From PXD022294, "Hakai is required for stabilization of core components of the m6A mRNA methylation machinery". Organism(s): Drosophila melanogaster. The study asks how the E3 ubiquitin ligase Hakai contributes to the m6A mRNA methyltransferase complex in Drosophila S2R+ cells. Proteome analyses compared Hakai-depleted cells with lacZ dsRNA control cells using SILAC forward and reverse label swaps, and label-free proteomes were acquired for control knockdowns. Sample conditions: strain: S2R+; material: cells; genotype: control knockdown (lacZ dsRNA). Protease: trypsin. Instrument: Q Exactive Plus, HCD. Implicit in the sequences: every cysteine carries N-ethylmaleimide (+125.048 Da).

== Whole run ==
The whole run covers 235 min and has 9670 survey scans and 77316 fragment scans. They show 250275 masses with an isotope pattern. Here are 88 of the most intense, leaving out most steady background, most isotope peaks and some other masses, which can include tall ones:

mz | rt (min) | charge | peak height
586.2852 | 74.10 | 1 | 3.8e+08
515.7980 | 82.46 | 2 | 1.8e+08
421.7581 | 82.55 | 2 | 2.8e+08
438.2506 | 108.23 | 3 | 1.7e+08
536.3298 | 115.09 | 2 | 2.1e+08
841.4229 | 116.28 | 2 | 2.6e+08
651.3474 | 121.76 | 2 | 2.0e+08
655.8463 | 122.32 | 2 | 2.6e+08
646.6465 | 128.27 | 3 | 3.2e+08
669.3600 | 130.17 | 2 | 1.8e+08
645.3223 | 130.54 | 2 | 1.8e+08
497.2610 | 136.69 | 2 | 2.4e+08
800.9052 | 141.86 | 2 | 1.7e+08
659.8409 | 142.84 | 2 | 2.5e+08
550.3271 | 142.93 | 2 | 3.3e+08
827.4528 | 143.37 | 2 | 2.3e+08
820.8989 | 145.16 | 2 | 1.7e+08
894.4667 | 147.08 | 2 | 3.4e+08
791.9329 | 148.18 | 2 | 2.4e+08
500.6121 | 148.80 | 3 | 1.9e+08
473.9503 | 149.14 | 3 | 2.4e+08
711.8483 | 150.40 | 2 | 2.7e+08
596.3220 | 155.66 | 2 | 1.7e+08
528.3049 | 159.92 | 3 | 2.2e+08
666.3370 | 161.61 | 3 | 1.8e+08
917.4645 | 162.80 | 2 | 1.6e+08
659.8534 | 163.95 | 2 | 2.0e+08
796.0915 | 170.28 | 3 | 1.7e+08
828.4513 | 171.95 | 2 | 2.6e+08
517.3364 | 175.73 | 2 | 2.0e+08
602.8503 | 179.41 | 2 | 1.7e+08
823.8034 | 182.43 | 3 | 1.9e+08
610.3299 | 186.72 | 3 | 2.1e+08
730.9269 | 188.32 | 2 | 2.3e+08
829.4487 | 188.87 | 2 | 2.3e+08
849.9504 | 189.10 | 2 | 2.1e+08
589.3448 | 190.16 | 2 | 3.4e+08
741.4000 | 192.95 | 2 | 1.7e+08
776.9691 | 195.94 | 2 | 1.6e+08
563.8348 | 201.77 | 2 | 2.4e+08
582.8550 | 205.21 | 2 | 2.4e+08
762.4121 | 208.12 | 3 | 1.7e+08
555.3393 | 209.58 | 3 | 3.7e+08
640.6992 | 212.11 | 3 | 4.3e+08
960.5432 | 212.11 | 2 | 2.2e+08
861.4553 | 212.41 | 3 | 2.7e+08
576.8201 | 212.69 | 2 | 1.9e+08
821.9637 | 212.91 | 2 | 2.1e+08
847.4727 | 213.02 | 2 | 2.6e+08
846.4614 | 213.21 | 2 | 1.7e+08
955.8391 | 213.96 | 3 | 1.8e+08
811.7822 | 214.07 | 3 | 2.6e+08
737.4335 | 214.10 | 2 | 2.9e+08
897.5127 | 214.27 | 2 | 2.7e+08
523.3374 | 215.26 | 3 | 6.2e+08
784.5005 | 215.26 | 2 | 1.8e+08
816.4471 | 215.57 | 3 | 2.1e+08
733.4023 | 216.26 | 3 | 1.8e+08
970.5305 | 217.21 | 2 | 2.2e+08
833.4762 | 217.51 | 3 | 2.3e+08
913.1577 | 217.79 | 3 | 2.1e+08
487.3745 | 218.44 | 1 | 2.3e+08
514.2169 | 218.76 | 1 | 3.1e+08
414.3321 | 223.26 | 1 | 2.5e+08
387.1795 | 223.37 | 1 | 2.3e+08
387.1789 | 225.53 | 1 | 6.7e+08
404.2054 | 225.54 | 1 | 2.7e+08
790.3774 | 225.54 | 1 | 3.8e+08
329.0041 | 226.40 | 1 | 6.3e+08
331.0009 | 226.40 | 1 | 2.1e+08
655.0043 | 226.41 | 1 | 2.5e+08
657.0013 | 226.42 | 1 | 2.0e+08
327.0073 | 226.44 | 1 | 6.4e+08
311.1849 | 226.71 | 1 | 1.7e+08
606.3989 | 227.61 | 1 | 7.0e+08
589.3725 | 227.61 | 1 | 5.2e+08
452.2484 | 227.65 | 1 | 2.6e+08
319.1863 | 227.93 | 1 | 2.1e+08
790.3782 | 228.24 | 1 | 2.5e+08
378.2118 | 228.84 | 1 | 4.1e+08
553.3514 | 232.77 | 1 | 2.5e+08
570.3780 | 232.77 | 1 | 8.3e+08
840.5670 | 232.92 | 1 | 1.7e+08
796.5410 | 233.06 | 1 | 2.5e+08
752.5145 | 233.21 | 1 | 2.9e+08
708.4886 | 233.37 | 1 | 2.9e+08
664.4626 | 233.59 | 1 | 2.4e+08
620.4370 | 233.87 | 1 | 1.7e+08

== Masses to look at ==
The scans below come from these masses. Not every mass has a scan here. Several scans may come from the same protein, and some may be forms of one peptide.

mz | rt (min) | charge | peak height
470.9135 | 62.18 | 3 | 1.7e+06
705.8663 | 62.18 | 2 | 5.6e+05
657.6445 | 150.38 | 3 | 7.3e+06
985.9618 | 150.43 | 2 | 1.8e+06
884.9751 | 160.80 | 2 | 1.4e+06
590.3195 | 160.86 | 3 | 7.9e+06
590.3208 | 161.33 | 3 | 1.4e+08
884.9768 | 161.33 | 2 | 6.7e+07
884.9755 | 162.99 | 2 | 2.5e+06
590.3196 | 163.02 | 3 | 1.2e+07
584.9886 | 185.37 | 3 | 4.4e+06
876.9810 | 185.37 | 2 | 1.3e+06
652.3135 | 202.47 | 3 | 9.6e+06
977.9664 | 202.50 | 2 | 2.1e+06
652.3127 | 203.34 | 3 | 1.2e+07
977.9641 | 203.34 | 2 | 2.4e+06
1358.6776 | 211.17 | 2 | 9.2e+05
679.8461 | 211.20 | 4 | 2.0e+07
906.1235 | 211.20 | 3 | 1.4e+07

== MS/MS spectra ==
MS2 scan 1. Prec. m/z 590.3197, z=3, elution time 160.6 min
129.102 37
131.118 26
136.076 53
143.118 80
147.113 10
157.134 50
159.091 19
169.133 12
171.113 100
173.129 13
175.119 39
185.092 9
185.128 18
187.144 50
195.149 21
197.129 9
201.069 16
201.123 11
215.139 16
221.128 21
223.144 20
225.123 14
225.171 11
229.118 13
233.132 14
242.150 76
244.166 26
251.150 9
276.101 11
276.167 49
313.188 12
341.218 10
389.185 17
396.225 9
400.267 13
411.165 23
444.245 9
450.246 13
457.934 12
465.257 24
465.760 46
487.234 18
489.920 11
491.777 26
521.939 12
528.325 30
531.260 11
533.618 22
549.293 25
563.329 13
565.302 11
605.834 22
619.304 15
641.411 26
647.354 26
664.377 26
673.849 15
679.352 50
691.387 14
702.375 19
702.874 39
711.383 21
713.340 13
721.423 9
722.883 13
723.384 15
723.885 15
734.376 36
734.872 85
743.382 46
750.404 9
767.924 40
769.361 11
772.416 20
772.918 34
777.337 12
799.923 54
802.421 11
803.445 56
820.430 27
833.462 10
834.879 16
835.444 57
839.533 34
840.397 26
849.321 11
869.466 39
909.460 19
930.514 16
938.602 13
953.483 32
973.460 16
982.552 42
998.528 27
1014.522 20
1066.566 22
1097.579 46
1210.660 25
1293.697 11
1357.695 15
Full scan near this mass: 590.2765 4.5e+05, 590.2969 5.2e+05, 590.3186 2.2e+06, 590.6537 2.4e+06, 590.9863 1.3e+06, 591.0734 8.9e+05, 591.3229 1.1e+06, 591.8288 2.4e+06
Hits:
  VALQM(ox)IDLCLQRPK | 99%
Protein: Pre-mRNA-processing factor 39 (Prp39, Q7KRW8)
Annotated peaks:
129.102	y1-H2O
143.118	a2
147.113	y1
171.113	b2
244.166	y2
313.188	int ALQ
389.185	int LQM(ox)
400.267	y3
491.777	y7++
528.325	y4
533.618	y12+++
549.293	y8++
605.834	y9++
641.411	y5
647.354	y10-CH4SO++
679.352	y10++
711.383	y11-CH4SO++
734.376	y11-H2O++
734.872	y11-NH3++
743.382	y11++
767.924	y12-CH4SO++
799.923	y12++
803.445	y13-CH4SO++
835.444	y13++
869.466	y6
982.552	y7
1097.579	y8
1210.660	y9
1293.697	y10-CH4SO
1357.695	y10

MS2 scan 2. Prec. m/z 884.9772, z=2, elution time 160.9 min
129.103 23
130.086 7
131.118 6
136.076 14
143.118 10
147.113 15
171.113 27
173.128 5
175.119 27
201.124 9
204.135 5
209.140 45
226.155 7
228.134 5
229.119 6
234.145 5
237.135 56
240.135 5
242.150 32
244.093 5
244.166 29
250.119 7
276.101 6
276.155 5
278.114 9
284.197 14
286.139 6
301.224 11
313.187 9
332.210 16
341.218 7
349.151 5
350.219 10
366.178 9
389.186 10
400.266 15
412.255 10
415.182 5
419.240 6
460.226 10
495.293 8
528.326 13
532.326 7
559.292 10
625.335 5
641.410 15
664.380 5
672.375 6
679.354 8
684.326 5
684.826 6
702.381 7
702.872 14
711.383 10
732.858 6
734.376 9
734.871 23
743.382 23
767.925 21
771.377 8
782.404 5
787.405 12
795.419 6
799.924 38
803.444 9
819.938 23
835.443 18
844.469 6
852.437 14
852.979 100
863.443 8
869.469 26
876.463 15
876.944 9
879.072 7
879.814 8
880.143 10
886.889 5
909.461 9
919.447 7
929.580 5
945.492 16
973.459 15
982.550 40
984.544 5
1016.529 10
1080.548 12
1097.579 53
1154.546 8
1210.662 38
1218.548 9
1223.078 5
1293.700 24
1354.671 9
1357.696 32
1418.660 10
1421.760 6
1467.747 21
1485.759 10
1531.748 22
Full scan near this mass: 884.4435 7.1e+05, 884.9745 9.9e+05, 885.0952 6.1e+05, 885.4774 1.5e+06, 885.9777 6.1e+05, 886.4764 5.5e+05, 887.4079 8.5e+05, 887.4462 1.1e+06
The same neutral mass as scan 1, in a different charge state and at about the same time. Shared peaks include that scan's y7, y8, y9, y10, y10++, y11++, y12++ and y13++.
Hits:
  VALQM(ox)IDLCLQRPK | 99%
Protein: Pre-mRNA-processing factor 39 (Prp39, Q7KRW8)
Annotated peaks:
129.103	y1-H2O
130.086	y1-NH3
143.118	a2
147.113	y1
171.113	b2
201.124	int ID-CO
226.155	y2-H2O
229.119	int ID
242.150	int LQ
244.166	y2
276.101	int QM(ox)
284.197	b3
313.187	int ALQ
389.186	int LQM(ox)
400.266	y3
412.255	b4
460.226	int ALQM(ox)
495.293	b5-CH4SO
528.326	y4
559.292	b5
641.410	y5
672.375	b6
679.354	y10++
711.383	y11-CH4SO++
734.376	y11-H2O++
734.871	y11-NH3++
743.382	y11++
767.925	y12-CH4SO++
787.405	b7
799.924	y12++
803.444	y13-CH4SO++
835.443	y13++
852.437	y6-NH3
852.979	precursor-CH4SO++
869.469	y6
876.463	precursor-NH3++
982.550	y7
1080.548	y8-NH3
1097.579	y8
1210.662	y9
1293.700	y10-CH4SO
1357.696	y10
1421.760	y11-CH4SO
1467.747	y11-H2O
1485.759	y11

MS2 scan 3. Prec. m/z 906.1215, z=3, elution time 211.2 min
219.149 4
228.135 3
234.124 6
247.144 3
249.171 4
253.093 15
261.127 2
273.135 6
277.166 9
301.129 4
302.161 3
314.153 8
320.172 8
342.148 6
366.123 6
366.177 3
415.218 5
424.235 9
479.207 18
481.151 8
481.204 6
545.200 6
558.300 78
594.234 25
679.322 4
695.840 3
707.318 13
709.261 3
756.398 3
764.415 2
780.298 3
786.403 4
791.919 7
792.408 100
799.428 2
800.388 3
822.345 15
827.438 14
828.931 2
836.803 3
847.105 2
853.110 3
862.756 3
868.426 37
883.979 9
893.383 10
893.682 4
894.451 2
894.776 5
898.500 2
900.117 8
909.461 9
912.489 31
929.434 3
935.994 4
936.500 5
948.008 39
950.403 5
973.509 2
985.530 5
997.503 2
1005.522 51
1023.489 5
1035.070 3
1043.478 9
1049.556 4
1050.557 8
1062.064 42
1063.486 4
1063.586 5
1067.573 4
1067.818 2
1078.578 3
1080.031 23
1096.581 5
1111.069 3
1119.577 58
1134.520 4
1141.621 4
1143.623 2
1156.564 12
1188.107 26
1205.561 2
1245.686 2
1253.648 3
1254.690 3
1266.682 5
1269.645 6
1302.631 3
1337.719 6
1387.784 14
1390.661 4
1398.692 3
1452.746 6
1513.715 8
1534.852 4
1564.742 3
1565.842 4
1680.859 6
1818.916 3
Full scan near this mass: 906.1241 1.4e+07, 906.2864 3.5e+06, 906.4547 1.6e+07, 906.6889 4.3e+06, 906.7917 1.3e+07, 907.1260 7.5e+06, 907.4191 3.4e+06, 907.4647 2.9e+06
Hits:
  ICHDLDAGLAALQQALERDPANTR | 99%
Protein: Pre-mRNA-processing factor 39 (Prp39, Q7KRW8)
Annotated peaks:
253.093	int HD
314.153	a2
342.148	b2
366.123	int CH
366.177	int HDL
415.218	y7++
479.207	b3
481.151	int CHD
481.204	int HDLD
558.300	y5
594.234	b4
679.322	a5
707.318	b5
756.398	y13++
791.919	y14++
792.408	y22+++
822.345	b6
827.438	y15++
868.426	y23+++
883.979	y16++
893.383	b7
900.117	precursor-H2O+++
912.489	y17++
948.008	y18++
950.403	b8
1005.522	y19++
1062.064	y20++
1063.486	b9
1080.031	b19++
1111.069	y21-NH3++
1119.577	y21++
1134.520	b10
1188.107	y22++
1205.561	b11

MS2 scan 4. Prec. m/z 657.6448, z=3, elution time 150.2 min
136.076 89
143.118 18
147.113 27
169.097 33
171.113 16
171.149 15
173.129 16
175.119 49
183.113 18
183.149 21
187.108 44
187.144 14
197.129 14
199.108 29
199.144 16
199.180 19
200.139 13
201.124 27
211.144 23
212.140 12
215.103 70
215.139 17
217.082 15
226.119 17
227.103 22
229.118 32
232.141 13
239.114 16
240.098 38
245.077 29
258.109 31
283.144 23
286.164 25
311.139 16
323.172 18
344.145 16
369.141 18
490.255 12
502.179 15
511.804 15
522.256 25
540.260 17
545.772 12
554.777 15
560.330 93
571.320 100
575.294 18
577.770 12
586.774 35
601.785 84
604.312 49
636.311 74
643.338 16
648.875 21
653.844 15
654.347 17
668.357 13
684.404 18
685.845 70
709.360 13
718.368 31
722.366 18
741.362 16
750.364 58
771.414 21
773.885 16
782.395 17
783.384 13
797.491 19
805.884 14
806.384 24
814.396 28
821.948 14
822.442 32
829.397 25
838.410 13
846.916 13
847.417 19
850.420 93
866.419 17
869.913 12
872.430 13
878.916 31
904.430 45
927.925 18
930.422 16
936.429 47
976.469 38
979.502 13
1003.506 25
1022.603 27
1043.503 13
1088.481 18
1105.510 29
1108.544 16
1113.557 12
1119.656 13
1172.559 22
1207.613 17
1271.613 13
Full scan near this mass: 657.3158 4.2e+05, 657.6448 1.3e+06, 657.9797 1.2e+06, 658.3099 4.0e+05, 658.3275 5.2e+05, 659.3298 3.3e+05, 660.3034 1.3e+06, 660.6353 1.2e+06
Hits:
  VDEQEVVEIM(ox)DKFM(ox)AR | 99%
Protein: Pre-mRNA-processing factor 39 (Prp39, Q7KRW8)
Annotated peaks:
175.119	y1
187.108	a2
215.103	b2
344.145	b3
490.255	y8-CH4SO++
502.179	int DEQE
522.256	y8++
540.260	y4
554.777	y9-CH4SO++
577.770	y9-H2O++
586.774	y9++
604.312	y10-CH4SO++
636.311	y10++
653.844	y11-CH4SO++
654.347	y11-CH4SO++ 13C
668.357	y5
685.845	y11++
718.368	y12-CH4SO++
741.362	y12-H2O++
750.364	y12++
782.395	y13-CH4SO++
783.384	y6
805.884	y13-NH3++
806.384	y13-NH3++ 13C
814.396	y13++
846.916	y14-CH4SO++
847.417	y14-CH4SO++ 13C
866.419	y7-CH4SO
869.913	y14-H2O++
878.916	y14++
904.430	y15-CH4SO++
927.925	y15-NH3++
930.422	y7
936.429	y15++
979.502	y8-CH4SO
1043.503	y8
1108.544	y9-CH4SO
1207.613	y10-CH4SO
1271.613	y10

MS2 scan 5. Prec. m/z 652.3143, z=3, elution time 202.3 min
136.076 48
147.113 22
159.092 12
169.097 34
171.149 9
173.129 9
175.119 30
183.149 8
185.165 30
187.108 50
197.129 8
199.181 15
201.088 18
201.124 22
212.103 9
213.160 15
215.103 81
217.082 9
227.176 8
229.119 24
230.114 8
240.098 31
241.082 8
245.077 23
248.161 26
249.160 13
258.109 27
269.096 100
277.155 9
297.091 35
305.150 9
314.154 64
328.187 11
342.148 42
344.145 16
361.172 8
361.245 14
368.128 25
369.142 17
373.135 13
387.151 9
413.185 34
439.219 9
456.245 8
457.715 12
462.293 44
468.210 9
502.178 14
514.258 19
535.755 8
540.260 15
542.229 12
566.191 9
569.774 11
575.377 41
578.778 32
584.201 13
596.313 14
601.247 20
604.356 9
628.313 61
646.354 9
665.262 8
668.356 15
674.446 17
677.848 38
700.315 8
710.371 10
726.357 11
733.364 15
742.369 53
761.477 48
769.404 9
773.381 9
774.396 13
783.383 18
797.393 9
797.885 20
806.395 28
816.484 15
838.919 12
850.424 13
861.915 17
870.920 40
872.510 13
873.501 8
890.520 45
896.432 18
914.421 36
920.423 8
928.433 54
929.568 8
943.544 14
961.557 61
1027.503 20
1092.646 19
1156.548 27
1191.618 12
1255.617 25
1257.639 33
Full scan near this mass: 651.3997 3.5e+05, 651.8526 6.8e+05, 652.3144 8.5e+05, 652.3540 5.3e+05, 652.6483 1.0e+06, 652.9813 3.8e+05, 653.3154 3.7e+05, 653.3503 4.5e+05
Against scan 4, this peptide measures about 15.99 Da lighter. The peaks in common include scan 4's b2, b3, y1, y4, y5 and y6. Shifted by that mass, divided by the ion's charge: scan 4's y7 to 914.421, y8 to 1027.503, y8++ to 514.258, y9++ to 578.778, y10 to 1255.617.
Hits:
  VDEQEVVEIMDKFM(ox)AR | 99%
Protein: Pre-mRNA-processing factor 39 (Prp39, Q7KRW8)
Annotated peaks:
175.119	y1
187.108	a2
215.103	b2
328.187	int EVV
344.145	b3
369.142	int EQE-H2O
373.135	int DEQ
387.151	int EQE
456.245	int QEVV
457.715	y7++
502.178	int DEQE
514.258	y8++
540.260	y4
569.774	y9-H2O++
578.778	y9++
596.313	y10-CH4SO++
601.247	b5
604.356	y5-CH4SO
628.313	y10++
668.356	y5
677.848	y11++
700.315	b6
710.371	y12-CH4SO++
733.364	y12-H2O++
742.369	y12++
774.396	y13-CH4SO++
783.383	y6
797.393	y13-H2O++
797.885	y13-NH3++
806.395	y13++
838.919	y14-CH4SO++
850.424	y7-CH4SO
861.915	y14-H2O++
870.920	y14++
914.421	y7
928.433	b8
1027.503	y8
1156.548	y9
1191.618	y10-CH4SO
1255.617	y10

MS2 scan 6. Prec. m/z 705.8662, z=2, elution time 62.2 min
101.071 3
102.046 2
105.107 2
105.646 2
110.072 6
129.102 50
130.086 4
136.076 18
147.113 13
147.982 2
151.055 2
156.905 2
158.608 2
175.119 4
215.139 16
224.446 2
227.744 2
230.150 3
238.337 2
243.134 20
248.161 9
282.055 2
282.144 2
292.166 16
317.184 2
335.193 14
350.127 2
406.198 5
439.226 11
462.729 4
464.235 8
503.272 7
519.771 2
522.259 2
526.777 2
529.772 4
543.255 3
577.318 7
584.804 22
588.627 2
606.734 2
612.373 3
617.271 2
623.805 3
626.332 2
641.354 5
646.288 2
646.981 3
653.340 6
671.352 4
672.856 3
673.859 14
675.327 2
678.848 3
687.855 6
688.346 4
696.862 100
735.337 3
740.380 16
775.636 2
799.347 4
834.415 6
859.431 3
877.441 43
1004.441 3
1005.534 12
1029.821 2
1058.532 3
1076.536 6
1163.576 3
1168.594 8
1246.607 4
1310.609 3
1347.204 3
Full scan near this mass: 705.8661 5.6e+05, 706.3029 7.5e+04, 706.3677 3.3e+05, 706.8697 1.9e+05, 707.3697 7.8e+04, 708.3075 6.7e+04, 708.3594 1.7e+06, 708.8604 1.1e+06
Hits:
  ELYKHYIESTK | 99%
Protein: Pre-mRNA-processing factor 39 (Prp39, Q7KRW8)
Annotated peaks:
110.072	imm(H)
129.102	y1-H2O
130.086	y1-NH3
136.076	imm(Y)
147.113	y1
215.139	a2
230.150	y2-H2O
243.134	b2
248.161	y2
292.166	int YK
317.184	y3-H2O
335.193	y3
406.198	b3
439.226	y7++
464.235	y4
503.272	y8++
529.772	b8-H2O++
543.255	int HYIE
577.318	y5
584.804	y9++
623.805	b10-H2O++
653.340	b5-H2O
671.352	b5
696.862	precursor-H2O++
740.380	y6
834.415	b6
859.431	y7-H2O
877.441	y7
1005.534	y8
1058.532	b8-H2O
1076.536	b8
1163.576	b9
1168.594	y9
1246.607	b10-H2O

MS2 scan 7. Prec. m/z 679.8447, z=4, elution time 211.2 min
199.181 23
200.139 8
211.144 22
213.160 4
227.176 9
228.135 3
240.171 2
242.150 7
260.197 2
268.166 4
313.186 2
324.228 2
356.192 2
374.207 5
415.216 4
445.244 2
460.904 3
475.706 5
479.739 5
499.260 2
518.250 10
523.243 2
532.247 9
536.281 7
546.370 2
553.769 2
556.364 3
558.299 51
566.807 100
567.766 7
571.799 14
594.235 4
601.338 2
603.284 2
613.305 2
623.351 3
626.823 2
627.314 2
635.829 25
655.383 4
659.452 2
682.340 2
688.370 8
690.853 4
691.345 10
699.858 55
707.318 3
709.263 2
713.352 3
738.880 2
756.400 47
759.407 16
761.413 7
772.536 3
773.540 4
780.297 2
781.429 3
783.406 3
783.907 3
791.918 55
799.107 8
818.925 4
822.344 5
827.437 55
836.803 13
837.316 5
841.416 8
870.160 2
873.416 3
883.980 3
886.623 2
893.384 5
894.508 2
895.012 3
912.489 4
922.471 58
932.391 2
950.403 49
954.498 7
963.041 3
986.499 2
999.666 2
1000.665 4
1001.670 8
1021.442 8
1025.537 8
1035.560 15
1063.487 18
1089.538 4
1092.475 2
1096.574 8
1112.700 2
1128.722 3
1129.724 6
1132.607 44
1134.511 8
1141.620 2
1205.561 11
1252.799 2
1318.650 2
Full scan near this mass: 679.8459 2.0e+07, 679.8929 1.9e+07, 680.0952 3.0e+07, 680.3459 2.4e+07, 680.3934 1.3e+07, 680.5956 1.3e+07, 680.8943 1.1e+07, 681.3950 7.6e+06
Same neutral mass as scan 3, in a different charge state and at about the same time. Recurring here: scan 3's b11, y5, y7++, y13++, y14++, y15++, y16++ and y17++.
Hits:
  ICHDLDAGLAALQQALERDPANTR | 99%
Protein: Pre-mRNA-processing factor 39 (Prp39, Q7KRW8)
Annotated peaks:
242.150	int LQ
313.186	int ALQ
415.216	y7++
475.706	b8++
479.739	y8++
523.243	b9-H2O++
532.247	b9++
536.281	y9++
558.299	y5
567.766	b10++
571.799	y10++
594.235	b4
603.284	b11++
626.823	y11-H2O++
627.314	y11-NH3++
635.829	y11++
690.853	y12-H2O++
691.345	y12-NH3++
699.858	y12++
707.318	b5
756.400	y13++
783.406	y14-NH3++
783.907	y14-NH3++ 13C
791.918	y14++
818.925	y15-NH3++
822.344	b6
827.437	y15++
883.980	y16++
893.384	b7
912.489	y17++
932.391	b8-H2O
950.403	b8
1063.487	b9
1205.561	b11
1318.650	b12
Looks chimeric with: LLPLYASCLLK/2 at m/z 679.89, with b2 227.176, y2 260.197, b3 324.228, y4 601.338, y5 688.370, y6 759.407, y7 922.471, b8 986.499, y8 1035.560, y9 1132.607

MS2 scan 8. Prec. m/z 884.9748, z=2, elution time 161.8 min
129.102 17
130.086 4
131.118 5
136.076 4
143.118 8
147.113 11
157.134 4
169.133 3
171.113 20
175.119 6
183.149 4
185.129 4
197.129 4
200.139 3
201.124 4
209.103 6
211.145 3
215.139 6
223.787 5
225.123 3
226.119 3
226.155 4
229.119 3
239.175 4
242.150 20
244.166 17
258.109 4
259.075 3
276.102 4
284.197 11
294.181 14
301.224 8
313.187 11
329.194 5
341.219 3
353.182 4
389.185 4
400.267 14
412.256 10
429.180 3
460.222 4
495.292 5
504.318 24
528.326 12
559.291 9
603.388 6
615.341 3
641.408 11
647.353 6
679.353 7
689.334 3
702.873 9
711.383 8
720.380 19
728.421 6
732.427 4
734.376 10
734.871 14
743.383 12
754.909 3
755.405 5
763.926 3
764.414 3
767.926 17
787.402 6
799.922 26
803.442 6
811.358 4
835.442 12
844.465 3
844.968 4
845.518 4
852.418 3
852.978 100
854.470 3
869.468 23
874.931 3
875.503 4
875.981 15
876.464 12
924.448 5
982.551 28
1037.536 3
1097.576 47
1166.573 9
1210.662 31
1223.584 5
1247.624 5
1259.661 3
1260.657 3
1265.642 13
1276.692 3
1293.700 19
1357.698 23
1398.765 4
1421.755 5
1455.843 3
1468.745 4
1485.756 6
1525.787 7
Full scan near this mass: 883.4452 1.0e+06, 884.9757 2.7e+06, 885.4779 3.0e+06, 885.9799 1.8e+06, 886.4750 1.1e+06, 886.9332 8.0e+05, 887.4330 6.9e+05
The same neutral mass as scan 1, at another charge. The peaks in common include that scan's y7, y8, y9, y10, y10++, y11++, y12++ and y13++.
Hits:
  VALQM(ox)IDLCLQRPK | 99%
Protein: Pre-mRNA-processing factor 39 (Prp39, Q7KRW8)
Annotated peaks:
129.102	y1-H2O
130.086	y1-NH3
143.118	a2
147.113	y1
157.134	int AL-CO
171.113	b2
185.129	int AL
201.124	int ID-CO
226.155	y2-H2O
229.119	int ID
242.150	int LQ
244.166	y2
276.102	int QM(ox)
284.197	b3
313.187	int ALQ
389.185	int LQM(ox)
400.267	y3
412.256	b4
460.222	int ALQM(ox)
495.292	b5-CH4SO
528.326	y4
559.291	b5
641.408	y5
647.353	y10-CH4SO++
679.353	y10++
711.383	y11-CH4SO++
734.376	y11-H2O++
734.871	y11-NH3++
743.383	y11++
767.926	y12-CH4SO++
787.402	b7
799.922	y12++
803.442	y13-CH4SO++
835.442	y13++
852.978	precursor-CH4SO++
869.468	y6
876.464	precursor-NH3++
982.551	y7
1097.576	y8
1210.662	y9
1293.700	y10-CH4SO
1357.698	y10
1421.755	y11-CH4SO
1485.756	y11
1525.787	b12
Looks chimeric with: EIQESSHIIEVPIFK/2 at m/z 884.98, with y2 294.181, y4 504.318, y5 603.388, y6 732.427, b7 811.358, y7 845.518, b8 924.448, b10 1166.573, b11 1265.642, y12 1398.765

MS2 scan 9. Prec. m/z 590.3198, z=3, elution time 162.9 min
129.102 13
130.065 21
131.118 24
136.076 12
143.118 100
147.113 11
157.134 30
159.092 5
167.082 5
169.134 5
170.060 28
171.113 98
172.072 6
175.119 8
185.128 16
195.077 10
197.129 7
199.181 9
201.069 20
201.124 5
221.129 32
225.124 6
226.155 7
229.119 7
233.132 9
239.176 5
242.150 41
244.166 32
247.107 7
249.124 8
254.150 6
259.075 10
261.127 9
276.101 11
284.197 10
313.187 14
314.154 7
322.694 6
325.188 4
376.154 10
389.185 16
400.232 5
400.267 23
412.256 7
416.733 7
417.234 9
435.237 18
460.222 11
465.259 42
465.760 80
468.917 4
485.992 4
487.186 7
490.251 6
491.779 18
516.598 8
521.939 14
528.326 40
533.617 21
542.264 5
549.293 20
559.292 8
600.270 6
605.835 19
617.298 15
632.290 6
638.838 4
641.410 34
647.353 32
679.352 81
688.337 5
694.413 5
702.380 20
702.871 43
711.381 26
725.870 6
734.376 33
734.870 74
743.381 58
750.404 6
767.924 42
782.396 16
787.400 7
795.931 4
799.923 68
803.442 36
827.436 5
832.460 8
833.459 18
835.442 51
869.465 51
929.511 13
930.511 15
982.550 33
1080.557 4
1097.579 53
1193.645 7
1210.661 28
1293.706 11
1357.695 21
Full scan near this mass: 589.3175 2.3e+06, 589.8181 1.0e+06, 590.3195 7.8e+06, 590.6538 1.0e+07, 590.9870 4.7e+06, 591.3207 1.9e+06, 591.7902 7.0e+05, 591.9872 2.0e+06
The same precursor as scan 1, but 2 min later. Shared peaks include scan 1's y9, y9++, y10, y10++, y11++, y12++, y12+++ and y13++.
Hits:
  VALQM(ox)IDLCLQRPK | 99%
Protein: Pre-mRNA-processing factor 39 (Prp39, Q7KRW8)
Annotated peaks:
129.102	y1-H2O
143.118	a2
147.113	y1
157.134	int AL-CO
171.113	b2
185.128	int AL
201.124	int ID-CO
226.155	y2-H2O
229.119	int ID
233.132	int M(ox)I-CO
242.150	int LQ
244.166	y2
261.127	int M(ox)I
276.101	int QM(ox)
284.197	b3
313.187	int ALQ
376.154	int M(ox)ID
389.185	int LQM(ox)
400.267	y3
412.256	b4
435.237	y6++
460.222	int ALQM(ox)
491.779	y7++
528.326	y4
533.617	y12+++
542.264	b5-NH3
549.293	y8++
559.292	b5
605.835	y9++
641.410	y5
647.353	y10-CH4SO++
679.352	y10++
711.381	y11-CH4SO++
734.376	y11-H2O++
734.870	y11-NH3++
743.381	y11++
767.924	y12-CH4SO++
787.400	b7
799.923	y12++
803.442	y13-CH4SO++
835.442	y13++
869.465	y6
982.550	y7
1080.557	y8-NH3
1097.579	y8
1193.645	y9-NH3
1210.661	y9
1293.706	y10-CH4SO
1357.695	y10

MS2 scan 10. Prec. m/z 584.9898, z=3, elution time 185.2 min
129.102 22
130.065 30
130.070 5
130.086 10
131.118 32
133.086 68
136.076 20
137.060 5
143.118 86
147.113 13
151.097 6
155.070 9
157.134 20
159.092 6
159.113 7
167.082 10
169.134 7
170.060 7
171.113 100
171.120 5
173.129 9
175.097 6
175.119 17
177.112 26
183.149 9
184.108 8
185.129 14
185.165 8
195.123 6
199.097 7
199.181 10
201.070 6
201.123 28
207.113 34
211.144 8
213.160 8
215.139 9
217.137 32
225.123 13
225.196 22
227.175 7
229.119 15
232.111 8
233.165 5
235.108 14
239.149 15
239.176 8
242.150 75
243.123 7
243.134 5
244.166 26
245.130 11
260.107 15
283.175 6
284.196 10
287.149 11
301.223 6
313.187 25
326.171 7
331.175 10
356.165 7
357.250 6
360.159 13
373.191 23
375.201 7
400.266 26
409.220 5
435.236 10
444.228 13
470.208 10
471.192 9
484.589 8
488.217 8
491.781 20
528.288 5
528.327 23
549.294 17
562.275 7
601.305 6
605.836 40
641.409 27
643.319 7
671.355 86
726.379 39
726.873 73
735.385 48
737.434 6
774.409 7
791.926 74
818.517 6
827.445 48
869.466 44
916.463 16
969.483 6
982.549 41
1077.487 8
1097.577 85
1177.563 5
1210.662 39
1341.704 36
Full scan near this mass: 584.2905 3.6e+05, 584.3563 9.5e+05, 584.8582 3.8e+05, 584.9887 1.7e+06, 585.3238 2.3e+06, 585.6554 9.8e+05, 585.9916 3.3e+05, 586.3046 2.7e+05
Against scan 8, this peptide measures about 15.99 Da lighter. The peaks in common include scan 8's y2, y3, y4, y5, y6, y7, y8 and y9. Moved by the same mass, divided by the ion's charge: that scan's y10 to 1341.704, y10++ to 671.355, y11++ to 735.385, y12++ to 791.926, y13++ to 827.445.
Hits:
  VALQMIDLCLQRPK | 99%
Protein: Pre-mRNA-processing factor 39 (Prp39, Q7KRW8)
Annotated peaks:
129.102	y1-H2O
130.086	y1-NH3
143.118	a2
147.113	y1
157.134	int AL-CO
171.113	b2
185.129	int AL
201.123	int ID-CO
217.137	int MI-CO
229.119	int ID
232.111	int QM-CO
242.150	int LQ
244.166	y2
245.130	int MI
260.107	int QM
284.196	b3
313.187	int ALQ
360.159	int MID
373.191	int LQM
400.266	y3
435.236	y6++
444.228	int ALQM
470.208	int CLQ
488.217	int QMID
491.781	y7++
528.288	y12+++
528.327	y4
549.294	y8++
605.836	y9++
641.409	y5
671.355	y10++
726.379	y11-H2O++
726.873	y11-NH3++
735.385	y11++
791.926	y12++
827.445	y13++
869.466	y6
982.549	y7
1097.577	y8
1210.662	y9
1341.704	y10

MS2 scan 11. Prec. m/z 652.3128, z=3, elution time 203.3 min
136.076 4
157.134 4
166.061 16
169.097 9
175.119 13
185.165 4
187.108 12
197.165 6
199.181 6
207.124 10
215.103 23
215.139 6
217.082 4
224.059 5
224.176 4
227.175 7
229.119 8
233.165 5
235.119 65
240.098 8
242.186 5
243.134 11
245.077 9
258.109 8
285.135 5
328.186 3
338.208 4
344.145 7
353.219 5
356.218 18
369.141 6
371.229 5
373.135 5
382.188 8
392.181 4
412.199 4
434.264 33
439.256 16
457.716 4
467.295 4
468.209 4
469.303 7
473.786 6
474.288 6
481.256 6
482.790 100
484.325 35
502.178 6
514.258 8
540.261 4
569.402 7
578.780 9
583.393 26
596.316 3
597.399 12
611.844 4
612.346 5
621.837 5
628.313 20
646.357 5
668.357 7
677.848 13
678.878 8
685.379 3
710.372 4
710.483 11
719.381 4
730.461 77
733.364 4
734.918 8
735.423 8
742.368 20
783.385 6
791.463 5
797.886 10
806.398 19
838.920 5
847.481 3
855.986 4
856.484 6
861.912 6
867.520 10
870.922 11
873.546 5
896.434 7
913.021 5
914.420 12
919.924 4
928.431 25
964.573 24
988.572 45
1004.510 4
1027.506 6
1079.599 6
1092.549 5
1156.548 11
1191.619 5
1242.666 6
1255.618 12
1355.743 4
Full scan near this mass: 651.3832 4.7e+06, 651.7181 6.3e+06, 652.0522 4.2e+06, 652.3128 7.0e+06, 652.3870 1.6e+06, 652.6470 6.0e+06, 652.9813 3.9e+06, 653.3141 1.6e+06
The same precursor as scan 5. Shared peaks include scan 5's y9, y9++, y10, y10++, y11++, y12++, y13++ and y14++.
Hits:
  VDEQEVVEIMDKFM(ox)AR | 99%
Protein: Pre-mRNA-processing factor 39 (Prp39, Q7KRW8)
Annotated peaks:
175.119	y1
187.108	a2
215.103	b2
328.186	int EVV
344.145	b3
373.135	int DEQ
457.716	y7++
502.178	int DEQE
514.258	y8++
540.261	y4
578.780	y9++
596.316	y10-CH4SO++
628.313	y10++
668.357	y5
677.848	y11++
710.372	y12-CH4SO++
719.381	y6-CH4SO
733.364	y12-H2O++
742.368	y12++
783.385	y6
797.886	y13-NH3++
806.398	y13++
838.920	y14-CH4SO++
861.912	y14-H2O++
870.922	y14++
914.420	y7
919.924	y15-NH3++
928.431	b8
1027.506	y8
1092.549	y9-CH4SO
1156.548	y9
1191.619	y10-CH4SO
1255.618	y10
Looks chimeric with: KLELLLYDPHFVPVLR/3 at m/z 651.39, with b2 242.186, b3 371.229, y4 484.325, y5 583.393, b5 597.399, b6 710.483, y6 730.461, y7 867.520, b7 873.546, y8 964.573, b8 988.572, y9 1079.599, y10 1242.666, y11 1355.743

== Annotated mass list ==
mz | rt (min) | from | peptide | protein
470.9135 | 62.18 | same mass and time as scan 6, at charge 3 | ELYKHYIESTK | Prp39
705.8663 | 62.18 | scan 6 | ELYKHYIESTK | Prp39
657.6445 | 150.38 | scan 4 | VDEQEVVEIM(ox)DKFM(ox)AR | Prp39
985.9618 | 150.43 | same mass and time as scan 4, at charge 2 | VDEQEVVEIM(ox)DKFM(ox)AR | Prp39
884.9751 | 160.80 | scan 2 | VALQM(ox)IDLCLQRPK | Prp39
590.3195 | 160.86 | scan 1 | VALQM(ox)IDLCLQRPK | Prp39
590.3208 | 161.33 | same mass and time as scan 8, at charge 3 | VALQM(ox)IDLCLQRPK | Prp39
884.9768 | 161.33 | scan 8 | VALQM(ox)IDLCLQRPK | Prp39
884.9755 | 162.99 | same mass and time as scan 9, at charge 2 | VALQM(ox)IDLCLQRPK | Prp39
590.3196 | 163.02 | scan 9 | VALQM(ox)IDLCLQRPK | Prp39
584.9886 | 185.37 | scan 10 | VALQMIDLCLQRPK | Prp39
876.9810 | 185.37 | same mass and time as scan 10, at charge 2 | VALQMIDLCLQRPK | Prp39
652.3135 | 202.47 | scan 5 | VDEQEVVEIMDKFM(ox)AR | Prp39
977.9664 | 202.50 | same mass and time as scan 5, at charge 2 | VDEQEVVEIMDKFM(ox)AR | Prp39
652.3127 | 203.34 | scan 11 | VDEQEVVEIMDKFM(ox)AR | Prp39
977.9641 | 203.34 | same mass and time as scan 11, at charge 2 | VDEQEVVEIMDKFM(ox)AR | Prp39
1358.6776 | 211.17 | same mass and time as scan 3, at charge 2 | ICHDLDAGLAALQQALERDPANTR | Prp39
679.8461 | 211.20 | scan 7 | ICHDLDAGLAALQQALERDPANTR | Prp39
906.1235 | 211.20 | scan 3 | ICHDLDAGLAALQQALERDPANTR | Prp39

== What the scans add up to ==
- Scans 1, 2, 3, 4, 5, 6, 7, 8, 9, 10 and 11: 4 peptides of Pre-mRNA-processing factor 39 (Prp39, Q7KRW8). These scans cover residues 833-843 and 862-915 of its 1066 residues.